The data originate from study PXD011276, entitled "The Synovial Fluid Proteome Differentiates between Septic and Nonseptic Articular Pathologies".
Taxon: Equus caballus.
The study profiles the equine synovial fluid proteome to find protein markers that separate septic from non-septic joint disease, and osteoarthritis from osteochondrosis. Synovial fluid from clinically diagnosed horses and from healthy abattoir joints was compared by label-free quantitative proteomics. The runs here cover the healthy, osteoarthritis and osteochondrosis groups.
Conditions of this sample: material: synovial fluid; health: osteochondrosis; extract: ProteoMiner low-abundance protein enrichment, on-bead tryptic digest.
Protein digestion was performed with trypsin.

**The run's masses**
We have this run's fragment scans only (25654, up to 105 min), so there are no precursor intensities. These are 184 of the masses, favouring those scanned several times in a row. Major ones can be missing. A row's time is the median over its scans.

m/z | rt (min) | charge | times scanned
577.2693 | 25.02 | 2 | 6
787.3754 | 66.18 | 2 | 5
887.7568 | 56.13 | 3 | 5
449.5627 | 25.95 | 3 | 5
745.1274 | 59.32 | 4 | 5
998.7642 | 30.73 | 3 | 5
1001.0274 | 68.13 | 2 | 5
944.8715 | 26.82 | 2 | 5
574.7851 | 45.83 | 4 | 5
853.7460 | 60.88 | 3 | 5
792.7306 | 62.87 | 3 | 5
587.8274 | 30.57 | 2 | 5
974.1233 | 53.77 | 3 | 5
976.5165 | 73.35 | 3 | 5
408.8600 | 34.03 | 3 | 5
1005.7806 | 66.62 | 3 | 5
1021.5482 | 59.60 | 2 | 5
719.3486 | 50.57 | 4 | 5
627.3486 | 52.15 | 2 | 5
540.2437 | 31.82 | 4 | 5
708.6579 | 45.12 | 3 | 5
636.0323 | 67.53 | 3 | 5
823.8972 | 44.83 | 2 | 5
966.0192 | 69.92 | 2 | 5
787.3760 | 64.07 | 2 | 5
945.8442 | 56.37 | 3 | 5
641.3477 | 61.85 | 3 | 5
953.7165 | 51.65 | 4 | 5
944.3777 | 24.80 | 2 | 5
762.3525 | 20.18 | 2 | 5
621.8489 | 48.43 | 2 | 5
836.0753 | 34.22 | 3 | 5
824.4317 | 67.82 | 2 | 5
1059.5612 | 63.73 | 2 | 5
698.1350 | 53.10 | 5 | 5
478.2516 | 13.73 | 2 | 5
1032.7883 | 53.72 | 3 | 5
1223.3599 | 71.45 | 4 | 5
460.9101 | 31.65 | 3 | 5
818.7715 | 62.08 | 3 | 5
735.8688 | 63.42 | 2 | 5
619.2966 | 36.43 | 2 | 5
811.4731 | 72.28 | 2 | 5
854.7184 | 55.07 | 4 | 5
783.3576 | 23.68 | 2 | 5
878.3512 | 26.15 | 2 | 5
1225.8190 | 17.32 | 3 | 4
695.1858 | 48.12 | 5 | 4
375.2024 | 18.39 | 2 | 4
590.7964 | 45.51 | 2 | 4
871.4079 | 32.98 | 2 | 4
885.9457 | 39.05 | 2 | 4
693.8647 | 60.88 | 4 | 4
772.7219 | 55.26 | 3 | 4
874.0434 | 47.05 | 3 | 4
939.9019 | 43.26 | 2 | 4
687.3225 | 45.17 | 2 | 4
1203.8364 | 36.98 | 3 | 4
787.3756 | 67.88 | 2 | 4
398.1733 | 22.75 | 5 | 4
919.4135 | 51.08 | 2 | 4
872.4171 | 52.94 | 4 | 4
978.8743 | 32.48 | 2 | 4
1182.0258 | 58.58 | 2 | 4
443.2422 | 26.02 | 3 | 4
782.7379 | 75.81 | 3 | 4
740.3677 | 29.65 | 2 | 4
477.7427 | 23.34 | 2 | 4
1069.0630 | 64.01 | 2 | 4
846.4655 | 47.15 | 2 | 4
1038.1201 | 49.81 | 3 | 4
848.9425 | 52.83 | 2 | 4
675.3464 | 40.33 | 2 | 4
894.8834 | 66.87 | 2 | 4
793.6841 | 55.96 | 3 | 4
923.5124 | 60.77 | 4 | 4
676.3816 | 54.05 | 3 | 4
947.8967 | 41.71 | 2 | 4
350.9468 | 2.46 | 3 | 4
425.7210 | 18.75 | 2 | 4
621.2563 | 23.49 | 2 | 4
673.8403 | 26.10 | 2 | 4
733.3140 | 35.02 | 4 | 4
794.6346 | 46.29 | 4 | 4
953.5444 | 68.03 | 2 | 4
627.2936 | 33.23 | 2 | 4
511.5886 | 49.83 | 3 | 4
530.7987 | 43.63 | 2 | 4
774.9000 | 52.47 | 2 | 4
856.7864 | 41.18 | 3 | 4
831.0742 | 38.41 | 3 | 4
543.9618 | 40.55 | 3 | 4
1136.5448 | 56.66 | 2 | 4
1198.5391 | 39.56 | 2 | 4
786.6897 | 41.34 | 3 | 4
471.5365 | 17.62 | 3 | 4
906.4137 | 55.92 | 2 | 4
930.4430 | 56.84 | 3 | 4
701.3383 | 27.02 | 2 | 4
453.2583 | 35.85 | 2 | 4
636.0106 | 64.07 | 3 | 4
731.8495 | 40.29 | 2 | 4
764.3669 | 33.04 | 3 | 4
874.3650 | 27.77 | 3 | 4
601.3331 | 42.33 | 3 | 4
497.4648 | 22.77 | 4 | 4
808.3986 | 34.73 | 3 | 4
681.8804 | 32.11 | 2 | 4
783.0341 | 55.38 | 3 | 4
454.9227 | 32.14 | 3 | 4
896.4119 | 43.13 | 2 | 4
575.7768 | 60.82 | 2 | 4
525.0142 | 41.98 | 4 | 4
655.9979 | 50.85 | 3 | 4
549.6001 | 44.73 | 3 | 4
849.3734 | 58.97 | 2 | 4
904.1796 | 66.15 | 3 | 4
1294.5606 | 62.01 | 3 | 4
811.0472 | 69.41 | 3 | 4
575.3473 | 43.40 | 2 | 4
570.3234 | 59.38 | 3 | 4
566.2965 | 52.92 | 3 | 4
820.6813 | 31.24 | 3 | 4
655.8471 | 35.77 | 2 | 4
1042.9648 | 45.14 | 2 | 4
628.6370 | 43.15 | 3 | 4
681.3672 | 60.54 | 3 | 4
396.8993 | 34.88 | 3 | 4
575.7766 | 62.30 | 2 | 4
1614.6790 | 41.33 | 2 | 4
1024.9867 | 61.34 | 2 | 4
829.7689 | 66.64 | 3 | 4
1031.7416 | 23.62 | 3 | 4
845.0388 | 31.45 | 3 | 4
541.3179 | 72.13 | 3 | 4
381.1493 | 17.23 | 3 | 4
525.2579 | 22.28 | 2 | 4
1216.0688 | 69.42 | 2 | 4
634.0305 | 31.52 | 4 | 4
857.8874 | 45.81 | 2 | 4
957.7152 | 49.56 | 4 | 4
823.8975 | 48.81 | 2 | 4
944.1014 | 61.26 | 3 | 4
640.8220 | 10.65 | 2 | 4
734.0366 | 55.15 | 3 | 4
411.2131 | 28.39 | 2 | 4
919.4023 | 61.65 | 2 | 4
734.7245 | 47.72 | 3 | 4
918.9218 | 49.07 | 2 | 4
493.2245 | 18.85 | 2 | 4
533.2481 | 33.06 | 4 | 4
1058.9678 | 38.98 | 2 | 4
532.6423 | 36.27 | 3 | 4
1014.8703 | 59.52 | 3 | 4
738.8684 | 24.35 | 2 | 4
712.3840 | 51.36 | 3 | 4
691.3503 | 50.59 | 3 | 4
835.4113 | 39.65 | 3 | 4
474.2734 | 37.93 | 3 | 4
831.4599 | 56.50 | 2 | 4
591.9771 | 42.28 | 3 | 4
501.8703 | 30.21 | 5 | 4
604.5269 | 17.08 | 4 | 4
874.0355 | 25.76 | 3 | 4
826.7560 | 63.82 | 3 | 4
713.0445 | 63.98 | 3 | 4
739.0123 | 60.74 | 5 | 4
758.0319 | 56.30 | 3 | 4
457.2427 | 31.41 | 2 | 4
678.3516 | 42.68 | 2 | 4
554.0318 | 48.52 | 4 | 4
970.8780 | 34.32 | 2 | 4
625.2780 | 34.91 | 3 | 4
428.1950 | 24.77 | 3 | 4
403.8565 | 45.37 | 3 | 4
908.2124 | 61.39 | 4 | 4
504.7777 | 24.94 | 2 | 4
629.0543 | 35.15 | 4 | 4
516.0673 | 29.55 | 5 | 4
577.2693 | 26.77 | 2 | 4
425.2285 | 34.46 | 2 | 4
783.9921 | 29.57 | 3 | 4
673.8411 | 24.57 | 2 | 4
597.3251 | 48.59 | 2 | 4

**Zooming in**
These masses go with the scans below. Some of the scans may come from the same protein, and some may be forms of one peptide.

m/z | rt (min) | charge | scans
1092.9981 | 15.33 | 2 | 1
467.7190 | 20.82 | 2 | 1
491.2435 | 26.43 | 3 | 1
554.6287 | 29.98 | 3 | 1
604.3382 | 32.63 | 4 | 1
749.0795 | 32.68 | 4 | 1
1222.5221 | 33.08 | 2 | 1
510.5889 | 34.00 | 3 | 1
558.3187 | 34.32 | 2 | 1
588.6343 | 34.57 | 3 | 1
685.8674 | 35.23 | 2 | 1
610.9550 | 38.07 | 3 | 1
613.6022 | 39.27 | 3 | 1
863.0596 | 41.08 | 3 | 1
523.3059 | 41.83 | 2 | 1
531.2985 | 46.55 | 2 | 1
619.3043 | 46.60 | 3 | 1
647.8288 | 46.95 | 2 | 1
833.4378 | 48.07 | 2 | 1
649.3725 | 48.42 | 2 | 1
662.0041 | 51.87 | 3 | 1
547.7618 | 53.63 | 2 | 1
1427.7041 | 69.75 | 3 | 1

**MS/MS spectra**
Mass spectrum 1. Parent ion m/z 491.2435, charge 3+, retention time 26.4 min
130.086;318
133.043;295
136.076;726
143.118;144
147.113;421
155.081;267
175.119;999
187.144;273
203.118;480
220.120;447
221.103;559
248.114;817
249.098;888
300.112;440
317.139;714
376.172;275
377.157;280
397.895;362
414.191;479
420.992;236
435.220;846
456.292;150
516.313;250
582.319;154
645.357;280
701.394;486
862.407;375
Proposed peptide: C[Carbamidomethyl]RPPVGC[Carbamidomethyl]EELVR
Conf.: 99%
Close rivals: -
Assignments: a1 = 133.043, y1 = 175.119, b2-NH3 = 300.112, b2 = 317.139, b3 = 414.191, y4 = 516.313, y5 = 645.357, y7 = 862.407

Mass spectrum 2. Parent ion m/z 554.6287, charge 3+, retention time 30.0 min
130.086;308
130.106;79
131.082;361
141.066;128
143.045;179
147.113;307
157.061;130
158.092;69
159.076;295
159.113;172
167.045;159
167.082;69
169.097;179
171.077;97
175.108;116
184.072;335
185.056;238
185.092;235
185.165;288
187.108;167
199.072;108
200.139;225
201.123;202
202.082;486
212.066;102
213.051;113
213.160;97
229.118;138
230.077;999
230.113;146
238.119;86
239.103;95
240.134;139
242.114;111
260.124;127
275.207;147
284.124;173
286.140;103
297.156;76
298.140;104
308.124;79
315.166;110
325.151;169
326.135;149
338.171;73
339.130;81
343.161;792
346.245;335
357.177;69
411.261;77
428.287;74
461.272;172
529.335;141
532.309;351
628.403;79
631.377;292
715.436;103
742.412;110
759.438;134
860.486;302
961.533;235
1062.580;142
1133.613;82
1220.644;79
Proposed peptide: NDLVSATTTQVADAKK
Conf.: 99%
Close rivals: -
Assignments: y1-NH3 = 130.086, int. SA-CO = 131.082, int. SA-H2O = 141.066, y1 = 147.113, int. SA = 159.076, int. VS-CO = 159.113, int. VS-H2O = 169.097, int. LV-CO = 185.165, int. VS = 187.108, int. AK = 200.139, int. DL-CO = 201.123, a2 = 202.082, b2-H2O = 212.066, b2-NH3 = 213.051, int. LV = 213.160, int. DL = 229.118, b2 = 230.077, int. TQ = 230.113, int. SAT-H2O = 242.114, int. SAT = 260.124, y2 = 275.207, int. VAD = 286.140, a3 = 315.166, b3-H2O = 325.151, b3-NH3 = 326.135, b3 = 343.161, y3 = 346.245, int. VADA = 357.177, y4 = 461.272, y5 = 532.309, y6 = 631.377, y7-NH3 = 742.412, y7 = 759.438, y8 = 860.486, y9 = 961.533, y10 = 1062.580, y11 = 1133.613, y12 = 1220.644

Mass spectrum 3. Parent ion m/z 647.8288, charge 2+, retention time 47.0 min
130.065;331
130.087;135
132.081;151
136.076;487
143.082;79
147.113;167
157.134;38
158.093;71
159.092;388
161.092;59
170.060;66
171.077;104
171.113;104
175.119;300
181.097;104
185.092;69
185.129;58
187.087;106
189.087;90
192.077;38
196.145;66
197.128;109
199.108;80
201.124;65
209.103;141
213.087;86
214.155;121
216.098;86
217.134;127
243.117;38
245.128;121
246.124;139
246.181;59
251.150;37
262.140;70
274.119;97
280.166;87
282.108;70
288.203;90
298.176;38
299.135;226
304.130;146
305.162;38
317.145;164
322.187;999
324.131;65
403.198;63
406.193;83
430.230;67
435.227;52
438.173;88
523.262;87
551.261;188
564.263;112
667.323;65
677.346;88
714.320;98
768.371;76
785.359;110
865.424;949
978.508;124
Proposed peptide: TSQLPTVMDFR
Conf.: 99%
Close rivals: -
Assignments: y1-NH3 = 158.093, a2 = 161.092, b2-H2O = 171.077, y1 = 175.119, b2 = 189.087, int. PTV-H2O = 280.166, int. PTV = 298.176, b3-H2O = 299.135, y2-NH3 = 305.162, b3 = 317.145, y2 = 322.187, b4 = 430.230, y5 = 667.323, y6 = 768.371, y7 = 865.424, y8 = 978.508

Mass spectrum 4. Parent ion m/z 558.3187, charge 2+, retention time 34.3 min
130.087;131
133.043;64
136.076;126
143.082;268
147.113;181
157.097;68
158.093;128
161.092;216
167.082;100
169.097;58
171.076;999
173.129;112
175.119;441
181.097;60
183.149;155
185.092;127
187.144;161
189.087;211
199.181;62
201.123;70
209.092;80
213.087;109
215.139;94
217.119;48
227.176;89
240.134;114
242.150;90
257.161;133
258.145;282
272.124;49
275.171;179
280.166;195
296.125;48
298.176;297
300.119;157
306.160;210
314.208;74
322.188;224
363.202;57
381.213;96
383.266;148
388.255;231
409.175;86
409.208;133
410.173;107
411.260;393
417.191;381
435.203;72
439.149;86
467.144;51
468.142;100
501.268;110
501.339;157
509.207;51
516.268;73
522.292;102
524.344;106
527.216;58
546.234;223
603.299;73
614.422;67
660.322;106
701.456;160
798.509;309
Proposed peptide: STEPSLLIQK
Conf.: 99%
Close rivals: -
Assignments: y1-NH3 = 130.087, y1 = 147.113, a2 = 161.092, b2-H2O = 171.076, b2 = 189.087, y2-H2O = 257.161, y2-NH3 = 258.145, y2 = 275.171, int. PSL-H2O = 280.166, int. PSL = 298.176, b3-H2O = 300.119, int. SLL = 314.208, y3 = 388.255, int. PSLL = 411.260, y4 = 501.339, int. PSLLI = 524.344, y5 = 614.422, y6 = 701.456, y7 = 798.509

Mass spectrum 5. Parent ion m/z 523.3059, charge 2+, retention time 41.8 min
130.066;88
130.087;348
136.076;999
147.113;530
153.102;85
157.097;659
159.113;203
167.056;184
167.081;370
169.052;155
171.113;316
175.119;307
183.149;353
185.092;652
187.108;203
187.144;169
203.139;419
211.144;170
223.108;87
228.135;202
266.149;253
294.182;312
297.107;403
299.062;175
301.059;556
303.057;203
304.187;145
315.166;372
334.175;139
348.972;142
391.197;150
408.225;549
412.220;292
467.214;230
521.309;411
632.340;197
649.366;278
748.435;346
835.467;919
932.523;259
Proposed peptide: IPSVQINFK
Conf.: 99%
Close rivals: -
Assignments: y1-NH3 = 130.087, y1 = 147.113, a2 = 183.149, b2 = 211.144, y2 = 294.182, int. SVQ = 315.166, y3-NH3 = 391.197, y3 = 408.225, int. PSVQ = 412.220, y4 = 521.309, y5-NH3 = 632.340, y5 = 649.366, y6 = 748.435, y7 = 835.467, y8 = 932.523

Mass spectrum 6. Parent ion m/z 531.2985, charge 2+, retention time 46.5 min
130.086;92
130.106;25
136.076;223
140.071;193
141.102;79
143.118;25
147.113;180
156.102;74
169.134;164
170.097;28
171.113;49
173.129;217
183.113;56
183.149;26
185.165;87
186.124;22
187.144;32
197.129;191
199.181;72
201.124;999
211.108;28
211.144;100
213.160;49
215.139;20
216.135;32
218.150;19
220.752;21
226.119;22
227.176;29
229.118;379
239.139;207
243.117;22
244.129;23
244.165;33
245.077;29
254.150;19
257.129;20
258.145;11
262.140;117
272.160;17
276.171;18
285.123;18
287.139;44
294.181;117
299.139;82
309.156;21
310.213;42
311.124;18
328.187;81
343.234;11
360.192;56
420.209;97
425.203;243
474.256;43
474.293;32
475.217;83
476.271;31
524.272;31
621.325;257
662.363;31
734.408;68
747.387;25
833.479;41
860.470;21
Proposed peptide: DIVLPVYDK
Conf.: 99%
Close rivals: -
Assignments: y1-NH3 = 130.086, Y immonium = 136.076, y1 = 147.113, int. PV-CO = 169.134, int. LP-CO = 183.149, int. IV-CO = 185.165, int. PV = 197.129, a2 = 201.124, b2-H2O = 211.108, int. LP = 211.144, int. IV = 213.160, b2 = 229.118, y2-H2O = 244.129, y2 = 262.140, int. VLP = 310.213, b3 = 328.187, int. PVY = 360.192, y3 = 425.203, int. PVYD = 475.217, y4 = 524.272, y5 = 621.325, y6 = 734.408, y7 = 833.479

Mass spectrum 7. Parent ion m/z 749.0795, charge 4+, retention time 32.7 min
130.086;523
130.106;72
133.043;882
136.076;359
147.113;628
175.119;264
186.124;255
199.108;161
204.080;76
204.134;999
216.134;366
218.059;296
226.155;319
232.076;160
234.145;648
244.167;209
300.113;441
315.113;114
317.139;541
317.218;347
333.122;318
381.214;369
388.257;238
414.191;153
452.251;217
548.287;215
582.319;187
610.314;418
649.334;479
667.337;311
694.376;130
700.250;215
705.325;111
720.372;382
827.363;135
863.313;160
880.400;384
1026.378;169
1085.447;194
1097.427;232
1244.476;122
Proposed peptide: C[Carbamidomethyl]RPPVGC[Carbamidomethyl]EELVREPGC[Carbamidomethyl]GC[Carbamidomethyl]C[Carbamidomethyl]ATC[Carbamidomethyl]ALGK
Conf.: 99%
Close rivals: -
Assignments: y1-NH3 = 130.086, a1 = 133.043, y1 = 147.113, y2-H2O = 186.124, int. C[Carbamidomethyl]A-CO = 204.080, y2 = 204.134, int. GC[Carbamidomethyl] = 218.059, int. C[Carbamidomethyl]A = 232.076, b2-NH3 = 300.113, int. PGC[Carbamidomethyl] = 315.113, b2 = 317.139, y3 = 317.218, int. C[Carbamidomethyl]AT = 333.122, y4 = 388.257, b3 = 414.191, y5 = 548.287, a5 = 582.319, b5 = 610.314, y6 = 649.334, b6 = 667.337, y7 = 720.372, b7 = 827.363, y8 = 880.400, b9 = 1085.447

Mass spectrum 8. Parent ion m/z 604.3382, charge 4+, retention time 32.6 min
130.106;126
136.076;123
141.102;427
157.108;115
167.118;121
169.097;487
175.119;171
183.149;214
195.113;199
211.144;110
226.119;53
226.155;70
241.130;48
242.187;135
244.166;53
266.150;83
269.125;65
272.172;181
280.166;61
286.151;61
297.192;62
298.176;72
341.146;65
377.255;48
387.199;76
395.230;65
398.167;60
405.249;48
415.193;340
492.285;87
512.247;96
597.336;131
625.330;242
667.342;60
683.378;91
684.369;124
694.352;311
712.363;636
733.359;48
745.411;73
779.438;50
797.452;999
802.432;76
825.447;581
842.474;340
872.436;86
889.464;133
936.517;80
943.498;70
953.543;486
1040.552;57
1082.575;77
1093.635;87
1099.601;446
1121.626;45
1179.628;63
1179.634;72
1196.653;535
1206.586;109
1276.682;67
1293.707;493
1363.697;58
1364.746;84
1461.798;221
Proposed peptide: REEPLSLKPAPPPISGPGYRPR
Conf.: 99%
Close rivals: -
Assignments: Y immonium = 136.076, int. PA-CO = 141.102, y1-H2O = 157.108, int. PP-CO = 167.118, int. PA = 169.097, y1 = 175.119, int. PL-CO = 183.149, int. PP = 195.113, int. PL = 211.144, int. KP = 226.155, int. LK = 242.187, int. PAP = 266.150, b2-NH3 = 269.125, y2 = 272.172, int. PLS-H2O = 280.166, b2 = 286.151, int. KPA = 297.192, int. PLS = 298.176, a3 = 387.199, int. PPIS = 395.230, b3-NH3 = 398.167, int. PPPI = 405.249, b3 = 415.193, int. PPPIS = 492.285, b4 = 512.247, y17+++ = 597.336, b5 = 625.330, a6 = 684.369, b6-H2O = 694.352, b6 = 712.363, y6 = 745.411, a7 = 797.452, y7 = 802.432, b7 = 825.447, y8-NH3 = 872.436, y8 = 889.464, b8-NH3 = 936.517, b8 = 953.543, y10-NH3 = 1082.575, a10 = 1093.635, y10 = 1099.601, b10 = 1121.626, y11-NH3 = 1179.628, y11 = 1196.653, y12-NH3 = 1276.682, y12 = 1293.707, y13 = 1364.746, y14 = 1461.798

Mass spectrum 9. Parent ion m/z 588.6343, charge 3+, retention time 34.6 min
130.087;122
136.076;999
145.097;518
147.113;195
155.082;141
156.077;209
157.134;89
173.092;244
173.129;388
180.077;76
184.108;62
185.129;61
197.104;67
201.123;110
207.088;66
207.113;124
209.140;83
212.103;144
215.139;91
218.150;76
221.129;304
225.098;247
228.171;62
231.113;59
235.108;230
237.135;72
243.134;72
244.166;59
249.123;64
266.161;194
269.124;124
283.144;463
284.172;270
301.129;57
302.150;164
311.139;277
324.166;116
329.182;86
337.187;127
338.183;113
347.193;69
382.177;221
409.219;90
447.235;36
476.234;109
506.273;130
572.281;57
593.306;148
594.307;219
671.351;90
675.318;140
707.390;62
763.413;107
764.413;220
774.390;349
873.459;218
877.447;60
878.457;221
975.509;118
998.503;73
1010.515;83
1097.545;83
Proposed peptide: ATFYALSHVVNNYHK
Conf.: 99%
Close rivals: -
Assignments: y1-NH3 = 130.087, Y immonium = 136.076, a2 = 145.097, y1 = 147.113, b2-H2O = 155.082, b2 = 173.092, y2-H2O = 266.161, y2 = 284.172, b3-H2O = 302.150, int. SHV = 324.166, int. LSH = 338.183, int. FYA = 382.177, int. ALSH = 409.219, y3 = 447.235, b11-H2O++ = 593.306, y5 = 675.318, y6 = 774.390, y7 = 873.459, y8 = 1010.515, y9 = 1097.545

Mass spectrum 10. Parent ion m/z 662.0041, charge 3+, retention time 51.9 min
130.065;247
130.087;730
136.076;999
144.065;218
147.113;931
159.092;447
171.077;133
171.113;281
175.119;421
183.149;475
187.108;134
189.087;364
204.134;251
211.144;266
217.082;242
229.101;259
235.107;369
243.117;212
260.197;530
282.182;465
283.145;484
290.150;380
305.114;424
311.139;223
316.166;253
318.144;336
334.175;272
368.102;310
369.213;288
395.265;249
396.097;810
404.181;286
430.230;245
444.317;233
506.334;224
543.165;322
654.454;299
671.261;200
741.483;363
Proposed peptide: C[Pyro-carbamidomethyl]DHFKPMSTGVSPLALIK
Conf.: 40%
Close rivals: -
Assignments: y1-NH3 = 130.087, y1 = 147.113, y2 = 260.197, int. PLA = 282.182, a3 = 368.102, int. SPLA = 369.213, int. PLAL = 395.265, b3 = 396.097, y4 = 444.317, b4 = 543.165, y6 = 654.454, b5 = 671.261, y7 = 741.483

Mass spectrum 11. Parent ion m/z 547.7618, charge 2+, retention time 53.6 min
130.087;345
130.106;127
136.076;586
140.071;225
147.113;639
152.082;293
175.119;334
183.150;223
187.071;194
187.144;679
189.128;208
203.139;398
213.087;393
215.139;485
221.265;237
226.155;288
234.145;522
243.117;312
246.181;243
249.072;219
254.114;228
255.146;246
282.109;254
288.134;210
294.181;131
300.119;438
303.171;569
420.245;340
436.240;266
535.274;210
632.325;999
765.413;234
Proposed peptide: [Gln->pyro-Glu]-QGFFPDSVSK
Conf.: 99%
Close rivals: -
Assignments: y1-NH3 = 130.087, y1 = 147.113, y2 = 234.145, int. PDS-H2O = 282.109, a3 = 288.134, int. PDS = 300.119, y4 = 420.245, y5 = 535.274, y6 = 632.325

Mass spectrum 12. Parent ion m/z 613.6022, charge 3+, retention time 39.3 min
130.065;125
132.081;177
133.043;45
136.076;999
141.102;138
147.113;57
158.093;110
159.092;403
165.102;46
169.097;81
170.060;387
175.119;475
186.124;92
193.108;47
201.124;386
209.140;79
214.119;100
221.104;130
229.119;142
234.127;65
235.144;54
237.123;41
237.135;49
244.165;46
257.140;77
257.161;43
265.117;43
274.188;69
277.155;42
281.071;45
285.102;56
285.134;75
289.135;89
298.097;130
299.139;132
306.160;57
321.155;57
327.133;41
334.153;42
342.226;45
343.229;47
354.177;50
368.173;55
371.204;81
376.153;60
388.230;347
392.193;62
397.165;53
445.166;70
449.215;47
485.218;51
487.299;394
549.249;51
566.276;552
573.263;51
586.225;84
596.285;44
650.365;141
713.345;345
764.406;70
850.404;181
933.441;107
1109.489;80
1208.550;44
Proposed peptide: WFC[Carbamidomethyl]HVDDDNYVNVR
Conf.: 99%
Close rivals: -
Assignments: C(cam) immonium = 133.043, Y immonium = 136.076, y1-NH3 = 158.093, W immonium = 159.092, y1 = 175.119, int. VN-CO = 186.124, int. HV-CO = 209.140, int. VN = 214.119, int. HV = 237.135, y2-NH3 = 257.161, y2 = 274.188, int. C[Carbamidomethyl]H = 298.097, a2 = 306.160, b2 = 334.153, y3-NH3 = 371.204, y3 = 388.230, int. C[Carbamidomethyl]HV = 397.165, int. FC[Carbamidomethyl]H = 445.166, y4 = 487.299, y5 = 650.365, y6 = 764.406, y9 = 1109.489, y10 = 1208.550

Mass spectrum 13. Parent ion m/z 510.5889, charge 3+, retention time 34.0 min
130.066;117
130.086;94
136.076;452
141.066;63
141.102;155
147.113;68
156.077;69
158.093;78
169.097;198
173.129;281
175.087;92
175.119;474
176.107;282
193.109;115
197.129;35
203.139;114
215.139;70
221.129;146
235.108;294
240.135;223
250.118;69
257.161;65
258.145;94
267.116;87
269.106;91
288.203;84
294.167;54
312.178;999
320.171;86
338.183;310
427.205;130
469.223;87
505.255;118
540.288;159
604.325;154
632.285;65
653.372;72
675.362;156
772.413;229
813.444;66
Proposed peptide: SLHMYASSLLDHR
Conf.: 99%
Close rivals: -
Assignments: Y immonium = 136.076, y1-NH3 = 158.093, a2 = 173.129, y1 = 175.119, int. YA = 235.108, int. HM = 269.106, y2-H2O = 294.167, y2 = 312.178, b3-H2O = 320.171, b3 = 338.183, y3 = 427.205, b4 = 469.223, y4 = 540.288, b5 = 632.285, y5 = 653.372

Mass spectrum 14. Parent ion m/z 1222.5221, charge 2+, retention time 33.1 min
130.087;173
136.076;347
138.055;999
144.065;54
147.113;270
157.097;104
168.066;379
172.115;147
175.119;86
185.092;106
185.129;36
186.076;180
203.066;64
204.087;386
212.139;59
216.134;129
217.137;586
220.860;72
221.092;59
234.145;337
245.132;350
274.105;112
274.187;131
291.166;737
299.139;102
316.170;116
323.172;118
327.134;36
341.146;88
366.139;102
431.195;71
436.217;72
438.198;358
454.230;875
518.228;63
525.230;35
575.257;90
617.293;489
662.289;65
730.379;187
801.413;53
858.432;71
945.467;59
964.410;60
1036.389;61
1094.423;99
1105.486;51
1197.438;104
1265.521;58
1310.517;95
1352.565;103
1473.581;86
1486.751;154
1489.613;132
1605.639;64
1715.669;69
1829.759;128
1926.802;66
Proposed peptide: MLADSPPQDHSC[Carbamidomethyl]C[Carbamidomethyl]SGALYYGSK
Conf.: 99%
Close rivals: -
Assignments: y1-NH3 = 130.087, Y immonium = 136.076, y1 = 147.113, int. SP-CO = 157.097, int. SP = 185.092, int. LA = 185.129, int. DS = 203.066, y2-H2O = 216.134, a2 = 217.137, int. YG = 221.092, y2 = 234.145, b2 = 245.132, int. ADS = 274.105, y3 = 291.166, int. YY-CO = 299.139, b3 = 316.170, int. PPQ = 323.172, int. YY = 327.134, int. PQD = 341.146, b4 = 431.195, y4-H2O = 436.217, int. PPQD = 438.198, y4 = 454.230, b5 = 518.228, int. PPQDH = 575.257, y5 = 617.293, int. PPQDHS = 662.289, y6 = 730.379, y7 = 801.413, y8 = 858.432, y9 = 945.467, y11 = 1265.521, y12 = 1352.565, y13 = 1489.613, y15-NH3 = 1715.669, y16 = 1829.759, y17 = 1926.802

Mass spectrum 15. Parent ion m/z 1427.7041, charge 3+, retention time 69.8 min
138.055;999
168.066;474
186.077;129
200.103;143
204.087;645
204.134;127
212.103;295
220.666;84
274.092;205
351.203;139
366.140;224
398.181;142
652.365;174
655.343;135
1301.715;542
Proposed peptide: AQGTLTTPNWPESDYPPGISC[Carbamidomethyl]SWHIIAPPDQVISLTFGK
Conf.: 60%
Close rivals: -
Assignments: b2 = 200.103, y2 = 204.134, y3 = 351.203, int. PNW = 398.181, y6 = 652.365, b7-H2O = 655.343, y12 = 1301.715

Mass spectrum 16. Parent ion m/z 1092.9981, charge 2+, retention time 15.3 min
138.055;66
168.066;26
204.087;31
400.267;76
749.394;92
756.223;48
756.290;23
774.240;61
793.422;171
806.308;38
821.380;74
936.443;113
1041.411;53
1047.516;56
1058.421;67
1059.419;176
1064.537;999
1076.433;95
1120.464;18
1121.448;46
Proposed peptide: no reliable match

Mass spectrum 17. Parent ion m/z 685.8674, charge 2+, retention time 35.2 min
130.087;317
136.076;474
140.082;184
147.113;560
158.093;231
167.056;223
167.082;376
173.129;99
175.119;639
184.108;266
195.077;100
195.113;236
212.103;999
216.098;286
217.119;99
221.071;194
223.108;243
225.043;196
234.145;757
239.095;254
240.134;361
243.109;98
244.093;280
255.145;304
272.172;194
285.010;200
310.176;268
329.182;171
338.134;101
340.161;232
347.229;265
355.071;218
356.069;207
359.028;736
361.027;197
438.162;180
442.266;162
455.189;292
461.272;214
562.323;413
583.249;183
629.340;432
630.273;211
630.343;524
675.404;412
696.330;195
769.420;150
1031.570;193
Proposed peptide: PNQDQILTNISK
Conf.: 99%
Close rivals: -
Assignments: y1-NH3 = 130.087, y1 = 147.113, a2 = 184.108, b2-NH3 = 195.077, b2 = 212.103, int. TN = 216.098, y2-NH3 = 217.119, y2 = 234.145, int. NQ = 243.109, int. QD = 244.093, int. LTN = 329.182, b3 = 340.161, y3 = 347.229, b4-NH3 = 438.162, int. ILTN = 442.266, b4 = 455.189, y4 = 461.272, y5 = 562.323, b5 = 583.249, y6 = 675.404, b6 = 696.330, y9 = 1031.570

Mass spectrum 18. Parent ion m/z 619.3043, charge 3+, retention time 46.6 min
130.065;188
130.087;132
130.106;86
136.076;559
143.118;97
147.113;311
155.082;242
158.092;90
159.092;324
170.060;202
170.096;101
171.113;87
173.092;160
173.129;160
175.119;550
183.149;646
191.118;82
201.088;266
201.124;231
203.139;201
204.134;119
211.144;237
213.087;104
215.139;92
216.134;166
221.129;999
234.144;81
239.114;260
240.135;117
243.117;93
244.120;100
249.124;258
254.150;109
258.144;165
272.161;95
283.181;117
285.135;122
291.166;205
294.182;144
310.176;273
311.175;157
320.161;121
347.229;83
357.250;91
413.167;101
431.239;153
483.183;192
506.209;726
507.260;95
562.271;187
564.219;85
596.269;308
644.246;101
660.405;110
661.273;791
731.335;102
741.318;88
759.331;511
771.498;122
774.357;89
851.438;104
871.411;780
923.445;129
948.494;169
Proposed peptide: THEDLYIIPIPNC[Carbamidomethyl]DR
Conf.: 99%
Close rivals: -
Assignments: Y immonium = 136.076, y1-NH3 = 158.092, y1 = 175.119, b2 = 239.114, b4 = 483.183, y4 = 564.219, b5 = 596.269, y5-NH3 = 644.246, y5 = 661.273, a6 = 731.335, b6-H2O = 741.318, b6 = 759.331, y6 = 774.357, y7 = 871.411

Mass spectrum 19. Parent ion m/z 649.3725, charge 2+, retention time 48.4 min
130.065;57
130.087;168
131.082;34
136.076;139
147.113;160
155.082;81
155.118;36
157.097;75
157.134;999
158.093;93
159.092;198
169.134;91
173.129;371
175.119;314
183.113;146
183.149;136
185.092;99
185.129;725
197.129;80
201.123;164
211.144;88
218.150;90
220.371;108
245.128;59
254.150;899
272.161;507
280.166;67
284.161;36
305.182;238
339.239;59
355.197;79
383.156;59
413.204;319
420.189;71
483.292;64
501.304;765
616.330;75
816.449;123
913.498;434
Proposed peptide: AISLPSLDPVSAK
Conf.: 99%
Close rivals: -
Assignments: y1-NH3 = 130.087, y1 = 147.113, int. PS-CO = 157.097, a2 = 157.134, int. PV-CO = 169.134, int. LP-CO = 183.149, int. PS = 185.092, b2 = 185.129, int. PV = 197.129, y2-NH3 = 201.123, int. LP = 211.144, y2 = 218.150, b3-H2O = 254.150, b3 = 272.161, int. PVS = 284.161, y3 = 305.182, int. PVSA = 355.197, int. PSLD = 413.204, y5-H2O = 483.292, y5 = 501.304, y6 = 616.330, y8 = 816.449, y9 = 913.498

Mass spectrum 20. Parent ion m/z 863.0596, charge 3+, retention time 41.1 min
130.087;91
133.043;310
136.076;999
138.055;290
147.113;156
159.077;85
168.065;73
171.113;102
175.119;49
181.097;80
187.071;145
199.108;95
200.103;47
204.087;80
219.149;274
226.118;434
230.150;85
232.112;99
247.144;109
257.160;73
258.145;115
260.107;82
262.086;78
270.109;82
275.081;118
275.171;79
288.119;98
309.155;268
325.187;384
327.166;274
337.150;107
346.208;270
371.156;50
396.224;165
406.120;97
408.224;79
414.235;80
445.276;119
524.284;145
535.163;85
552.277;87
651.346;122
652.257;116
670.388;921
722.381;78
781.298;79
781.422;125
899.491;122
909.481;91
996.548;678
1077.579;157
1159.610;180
Proposed peptide: VFC[Carbamidomethyl]NMETGETC[Carbamidomethyl]VYPTQPQVAQK
Conf.: 99%
Close rivals: -
Assignments: y1-NH3 = 130.087, C(cam) immonium = 133.043, Y immonium = 136.076, y1 = 147.113, int. TG = 159.077, int. VA = 171.113, int. PT-H2O = 181.097, int. GE = 187.071, int. PT = 199.108, int. AQ = 200.103, a2 = 219.149, int. QP = 226.118, int. C[Carbamidomethyl]V-CO = 232.112, b2 = 247.144, y2-H2O = 257.160, y2-NH3 = 258.145, int. C[Carbamidomethyl]V = 260.107, int. TC[Carbamidomethyl] = 262.086, int. ETG-H2O = 270.109, int. C[Carbamidomethyl]N = 275.081, y2 = 275.171, int. ETG = 288.119, int. PTQ-H2O = 309.155, int. PQV = 325.187, int. PTQ = 327.166, y3 = 346.208, int. PQVA = 396.224, int. C[Carbamidomethyl]NM = 406.120, y4 = 445.276, int. PQVAQ = 524.284, int. C[Carbamidomethyl]NME = 535.163, int. PTQPQ = 552.277, int. PTQPQV = 651.346, b5 = 652.257, y6 = 670.388, b6 = 781.298, y7-NH3 = 781.422, y8 = 899.491, y9 = 996.548, y10 = 1159.610

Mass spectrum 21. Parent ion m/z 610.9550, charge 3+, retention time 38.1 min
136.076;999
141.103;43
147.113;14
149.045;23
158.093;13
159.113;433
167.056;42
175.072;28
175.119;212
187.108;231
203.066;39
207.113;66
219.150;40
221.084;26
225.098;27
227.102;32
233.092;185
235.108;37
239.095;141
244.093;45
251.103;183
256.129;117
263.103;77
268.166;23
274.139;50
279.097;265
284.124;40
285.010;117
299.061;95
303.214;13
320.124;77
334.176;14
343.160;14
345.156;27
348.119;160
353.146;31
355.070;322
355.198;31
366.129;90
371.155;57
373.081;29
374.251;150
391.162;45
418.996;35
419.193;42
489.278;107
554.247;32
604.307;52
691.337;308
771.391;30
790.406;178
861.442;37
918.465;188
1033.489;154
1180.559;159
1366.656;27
Proposed peptide: YDSVSVFN[Deamidated]GAVSDDAKR
Conf.: 99%
Close rivals: -
Assignments: Y immonium = 136.076, y1-NH3 = 158.093, int. SV-CO = 159.113, int. DS-CO = 175.072, y1 = 175.119, int. SV = 187.108, int. DS = 203.066, int. FN[Deamidated]-CO = 235.108, int. N[Deamidated]GA = 244.093, a2 = 251.103, int. SVS-H2O = 256.129, int. FN[Deamidated] = 263.103, int. SVS = 274.139, b2 = 279.097, y2 = 303.214, int. FN[Deamidated]G = 320.124, int. SVF = 334.176, int. N[Deamidated]GAV = 343.160, b3-H2O = 348.119, b3 = 366.129, y3 = 374.251, int. FN[Deamidated]GA = 391.162, int. VFN[Deamidated]G = 419.193, y4 = 489.278, y5 = 604.307, y6 = 691.337, y7 = 790.406, y8 = 861.442, y9 = 918.465, y10 = 1033.489, y11 = 1180.559, y13 = 1366.656

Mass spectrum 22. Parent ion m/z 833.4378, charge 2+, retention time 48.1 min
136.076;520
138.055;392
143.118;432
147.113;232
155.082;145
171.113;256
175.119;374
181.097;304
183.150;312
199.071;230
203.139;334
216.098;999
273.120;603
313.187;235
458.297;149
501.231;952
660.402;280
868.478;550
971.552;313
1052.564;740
Proposed peptide: [Carbamidomethyl]-TGGLDLPSPPTDTPLK
Conf.: 35%
Close rivals: -
Assignments: int. GL-CO = 143.118, y1 = 147.113, int. GL = 171.113, b2 = 216.098, b3 = 273.120, y4 = 458.297, b5 = 501.231, y8 = 868.478, y10 = 1052.564

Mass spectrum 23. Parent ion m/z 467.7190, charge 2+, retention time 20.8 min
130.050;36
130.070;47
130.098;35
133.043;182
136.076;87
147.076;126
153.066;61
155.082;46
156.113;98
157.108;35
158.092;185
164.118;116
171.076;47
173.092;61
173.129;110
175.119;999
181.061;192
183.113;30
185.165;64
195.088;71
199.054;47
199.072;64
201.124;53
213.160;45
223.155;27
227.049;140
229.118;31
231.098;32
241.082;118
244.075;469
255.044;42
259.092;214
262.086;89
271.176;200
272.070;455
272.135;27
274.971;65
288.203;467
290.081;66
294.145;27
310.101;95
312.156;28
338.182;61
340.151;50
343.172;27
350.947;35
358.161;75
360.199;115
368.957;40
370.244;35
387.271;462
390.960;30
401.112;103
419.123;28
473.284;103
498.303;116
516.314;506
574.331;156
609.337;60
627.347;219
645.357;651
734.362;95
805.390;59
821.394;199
Proposed peptide: EC[Carbamidomethyl]EEVIR
Conf.: 99%
Close rivals: -
Assignments: C(cam) immonium = 133.043, y1-H2O = 157.108, y1-NH3 = 158.092, y1 = 175.119, int. VI-CO = 185.165, int. VI = 213.160, int. EV = 229.118, int. EE-CO = 231.098, int. EE-H2O = 241.082, int. EE = 259.092, a2 = 262.086, y2-NH3 = 271.176, b2-H2O = 272.070, y2 = 288.203, b2 = 290.081, int. EEV-H2O = 340.151, int. EEV = 358.161, y3-NH3 = 370.244, y3 = 387.271, b3-H2O = 401.112, b3 = 419.123, y4-H2O = 498.303, y4 = 516.314, y5-H2O = 627.347, y5 = 645.357, y6 = 805.390
Looks chimeric with: ISC[Carbamidomethyl]TIANR/2 at m/z 467.74, with b2 = 201.124, y3 = 360.199, y4 = 473.284, y5 = 574.331, y6 = 734.362, y7 = 821.394

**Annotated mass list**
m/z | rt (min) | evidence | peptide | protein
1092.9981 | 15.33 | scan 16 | unknown | -
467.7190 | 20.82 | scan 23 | EC[Carbamidomethyl]EEVIR | FGB
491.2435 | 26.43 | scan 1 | C[Carbamidomethyl]RPPVGC[Carbamidomethyl]EELVR | IGFBP4
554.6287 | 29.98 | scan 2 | NDLVSATTTQVADAKK | ITIH2
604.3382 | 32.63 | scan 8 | REEPLSLKPAPPPISGPGYRPR | FGB
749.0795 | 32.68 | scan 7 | C[Carbamidomethyl]RPPVGC[Carbamidomethyl]EELVREPGC[Carbamidomethyl]GC[Carbamidomethyl]C[Carbamidomethyl]ATC[Carbamidomethyl]ALGK | IGFBP4
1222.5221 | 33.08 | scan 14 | MLADSPPQDHSC[Carbamidomethyl]C[Carbamidomethyl]SGALYYGSK | ITIH2
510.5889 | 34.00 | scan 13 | SLHMYASSLLDHR | APOB
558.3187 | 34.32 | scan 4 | STEPSLLIQK | APOB
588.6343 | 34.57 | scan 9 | ATFYALSHVVNNYHK | APOB
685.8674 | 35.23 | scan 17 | PNQDQILTNISK | PCOLCE
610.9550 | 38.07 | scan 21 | YDSVSVFN[Deamidated]GAVSDDAKR | PCOLCE
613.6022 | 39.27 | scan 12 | WFC[Carbamidomethyl]HVDDDNYVNVR | LFNG
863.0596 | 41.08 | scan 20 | VFC[Carbamidomethyl]NMETGETC[Carbamidomethyl]VYPTQPQVAQK | COL1A1
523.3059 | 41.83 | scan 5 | IPSVQINFK | APOB
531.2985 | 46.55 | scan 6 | DIVLPVYDK | APOB
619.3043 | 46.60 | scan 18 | THEDLYIIPIPNC[Carbamidomethyl]DR | IGFBP4
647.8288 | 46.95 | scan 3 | TSQLPTVMDFR | APOB
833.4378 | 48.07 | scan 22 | [Carbamidomethyl]-TGGLDLPSPPTDTPLK (only a guess) | PCOLCE, if the peptide is right
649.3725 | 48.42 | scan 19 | AISLPSLDPVSAK | APOB
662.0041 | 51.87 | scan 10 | C[Pyro-carbamidomethyl]DHFKPMSTGVSPLALIK (only a guess) | APOB, if the peptide is right
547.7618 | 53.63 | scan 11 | [Gln->pyro-Glu]-QGFFPDSVSK | APOB
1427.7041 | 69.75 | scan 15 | AQGTLTTPNWPESDYPPGISC[Carbamidomethyl]SWHIIAPPDQVISLTFGK (uncertain) | PCOLCE, if the peptide is right

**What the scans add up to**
- Scans 1, 7 and 18: 3 peptides of Insulin-like growth factor-binding protein 4 (IGFBP4, F7B7A1). These scans cover residues 38-63 and 192-206 of its 258 residues.
- Scans 2 and 14: 2 peptides of Inter-alpha-trypsin inhibitor heavy chain 2 (ITIH2, F7DAF6). These scans cover residues 360-375 and 639-660 of its 946 residues.
- Scans 3, 4, 5, 6, 9, 11, 13 and 19: 8 peptides of Apolipoprotein B (APOB, A0A3Q2HRX3). These scans cover residues 435-449, 511-520, 616-626, 637-649, 703-712, 1198-1210, 2621-2629 and 3666-3674 of its 4562 residues. Scan 10 may belong here too.
- Scans 8 and 23: 2 peptides of Fibrinogen beta chain (FGB, F6PH38). These scans cover residues 57-78 and 244-250 of its 495 residues.
- Scans 17 and 21: 2 peptides of Procollagen C-endopeptidase enhancer (PCOLCE, F6WZ69). These scans cover residues 251-267 and 480-491 of its 495 residues. Scans 15 and 22 may belong here too.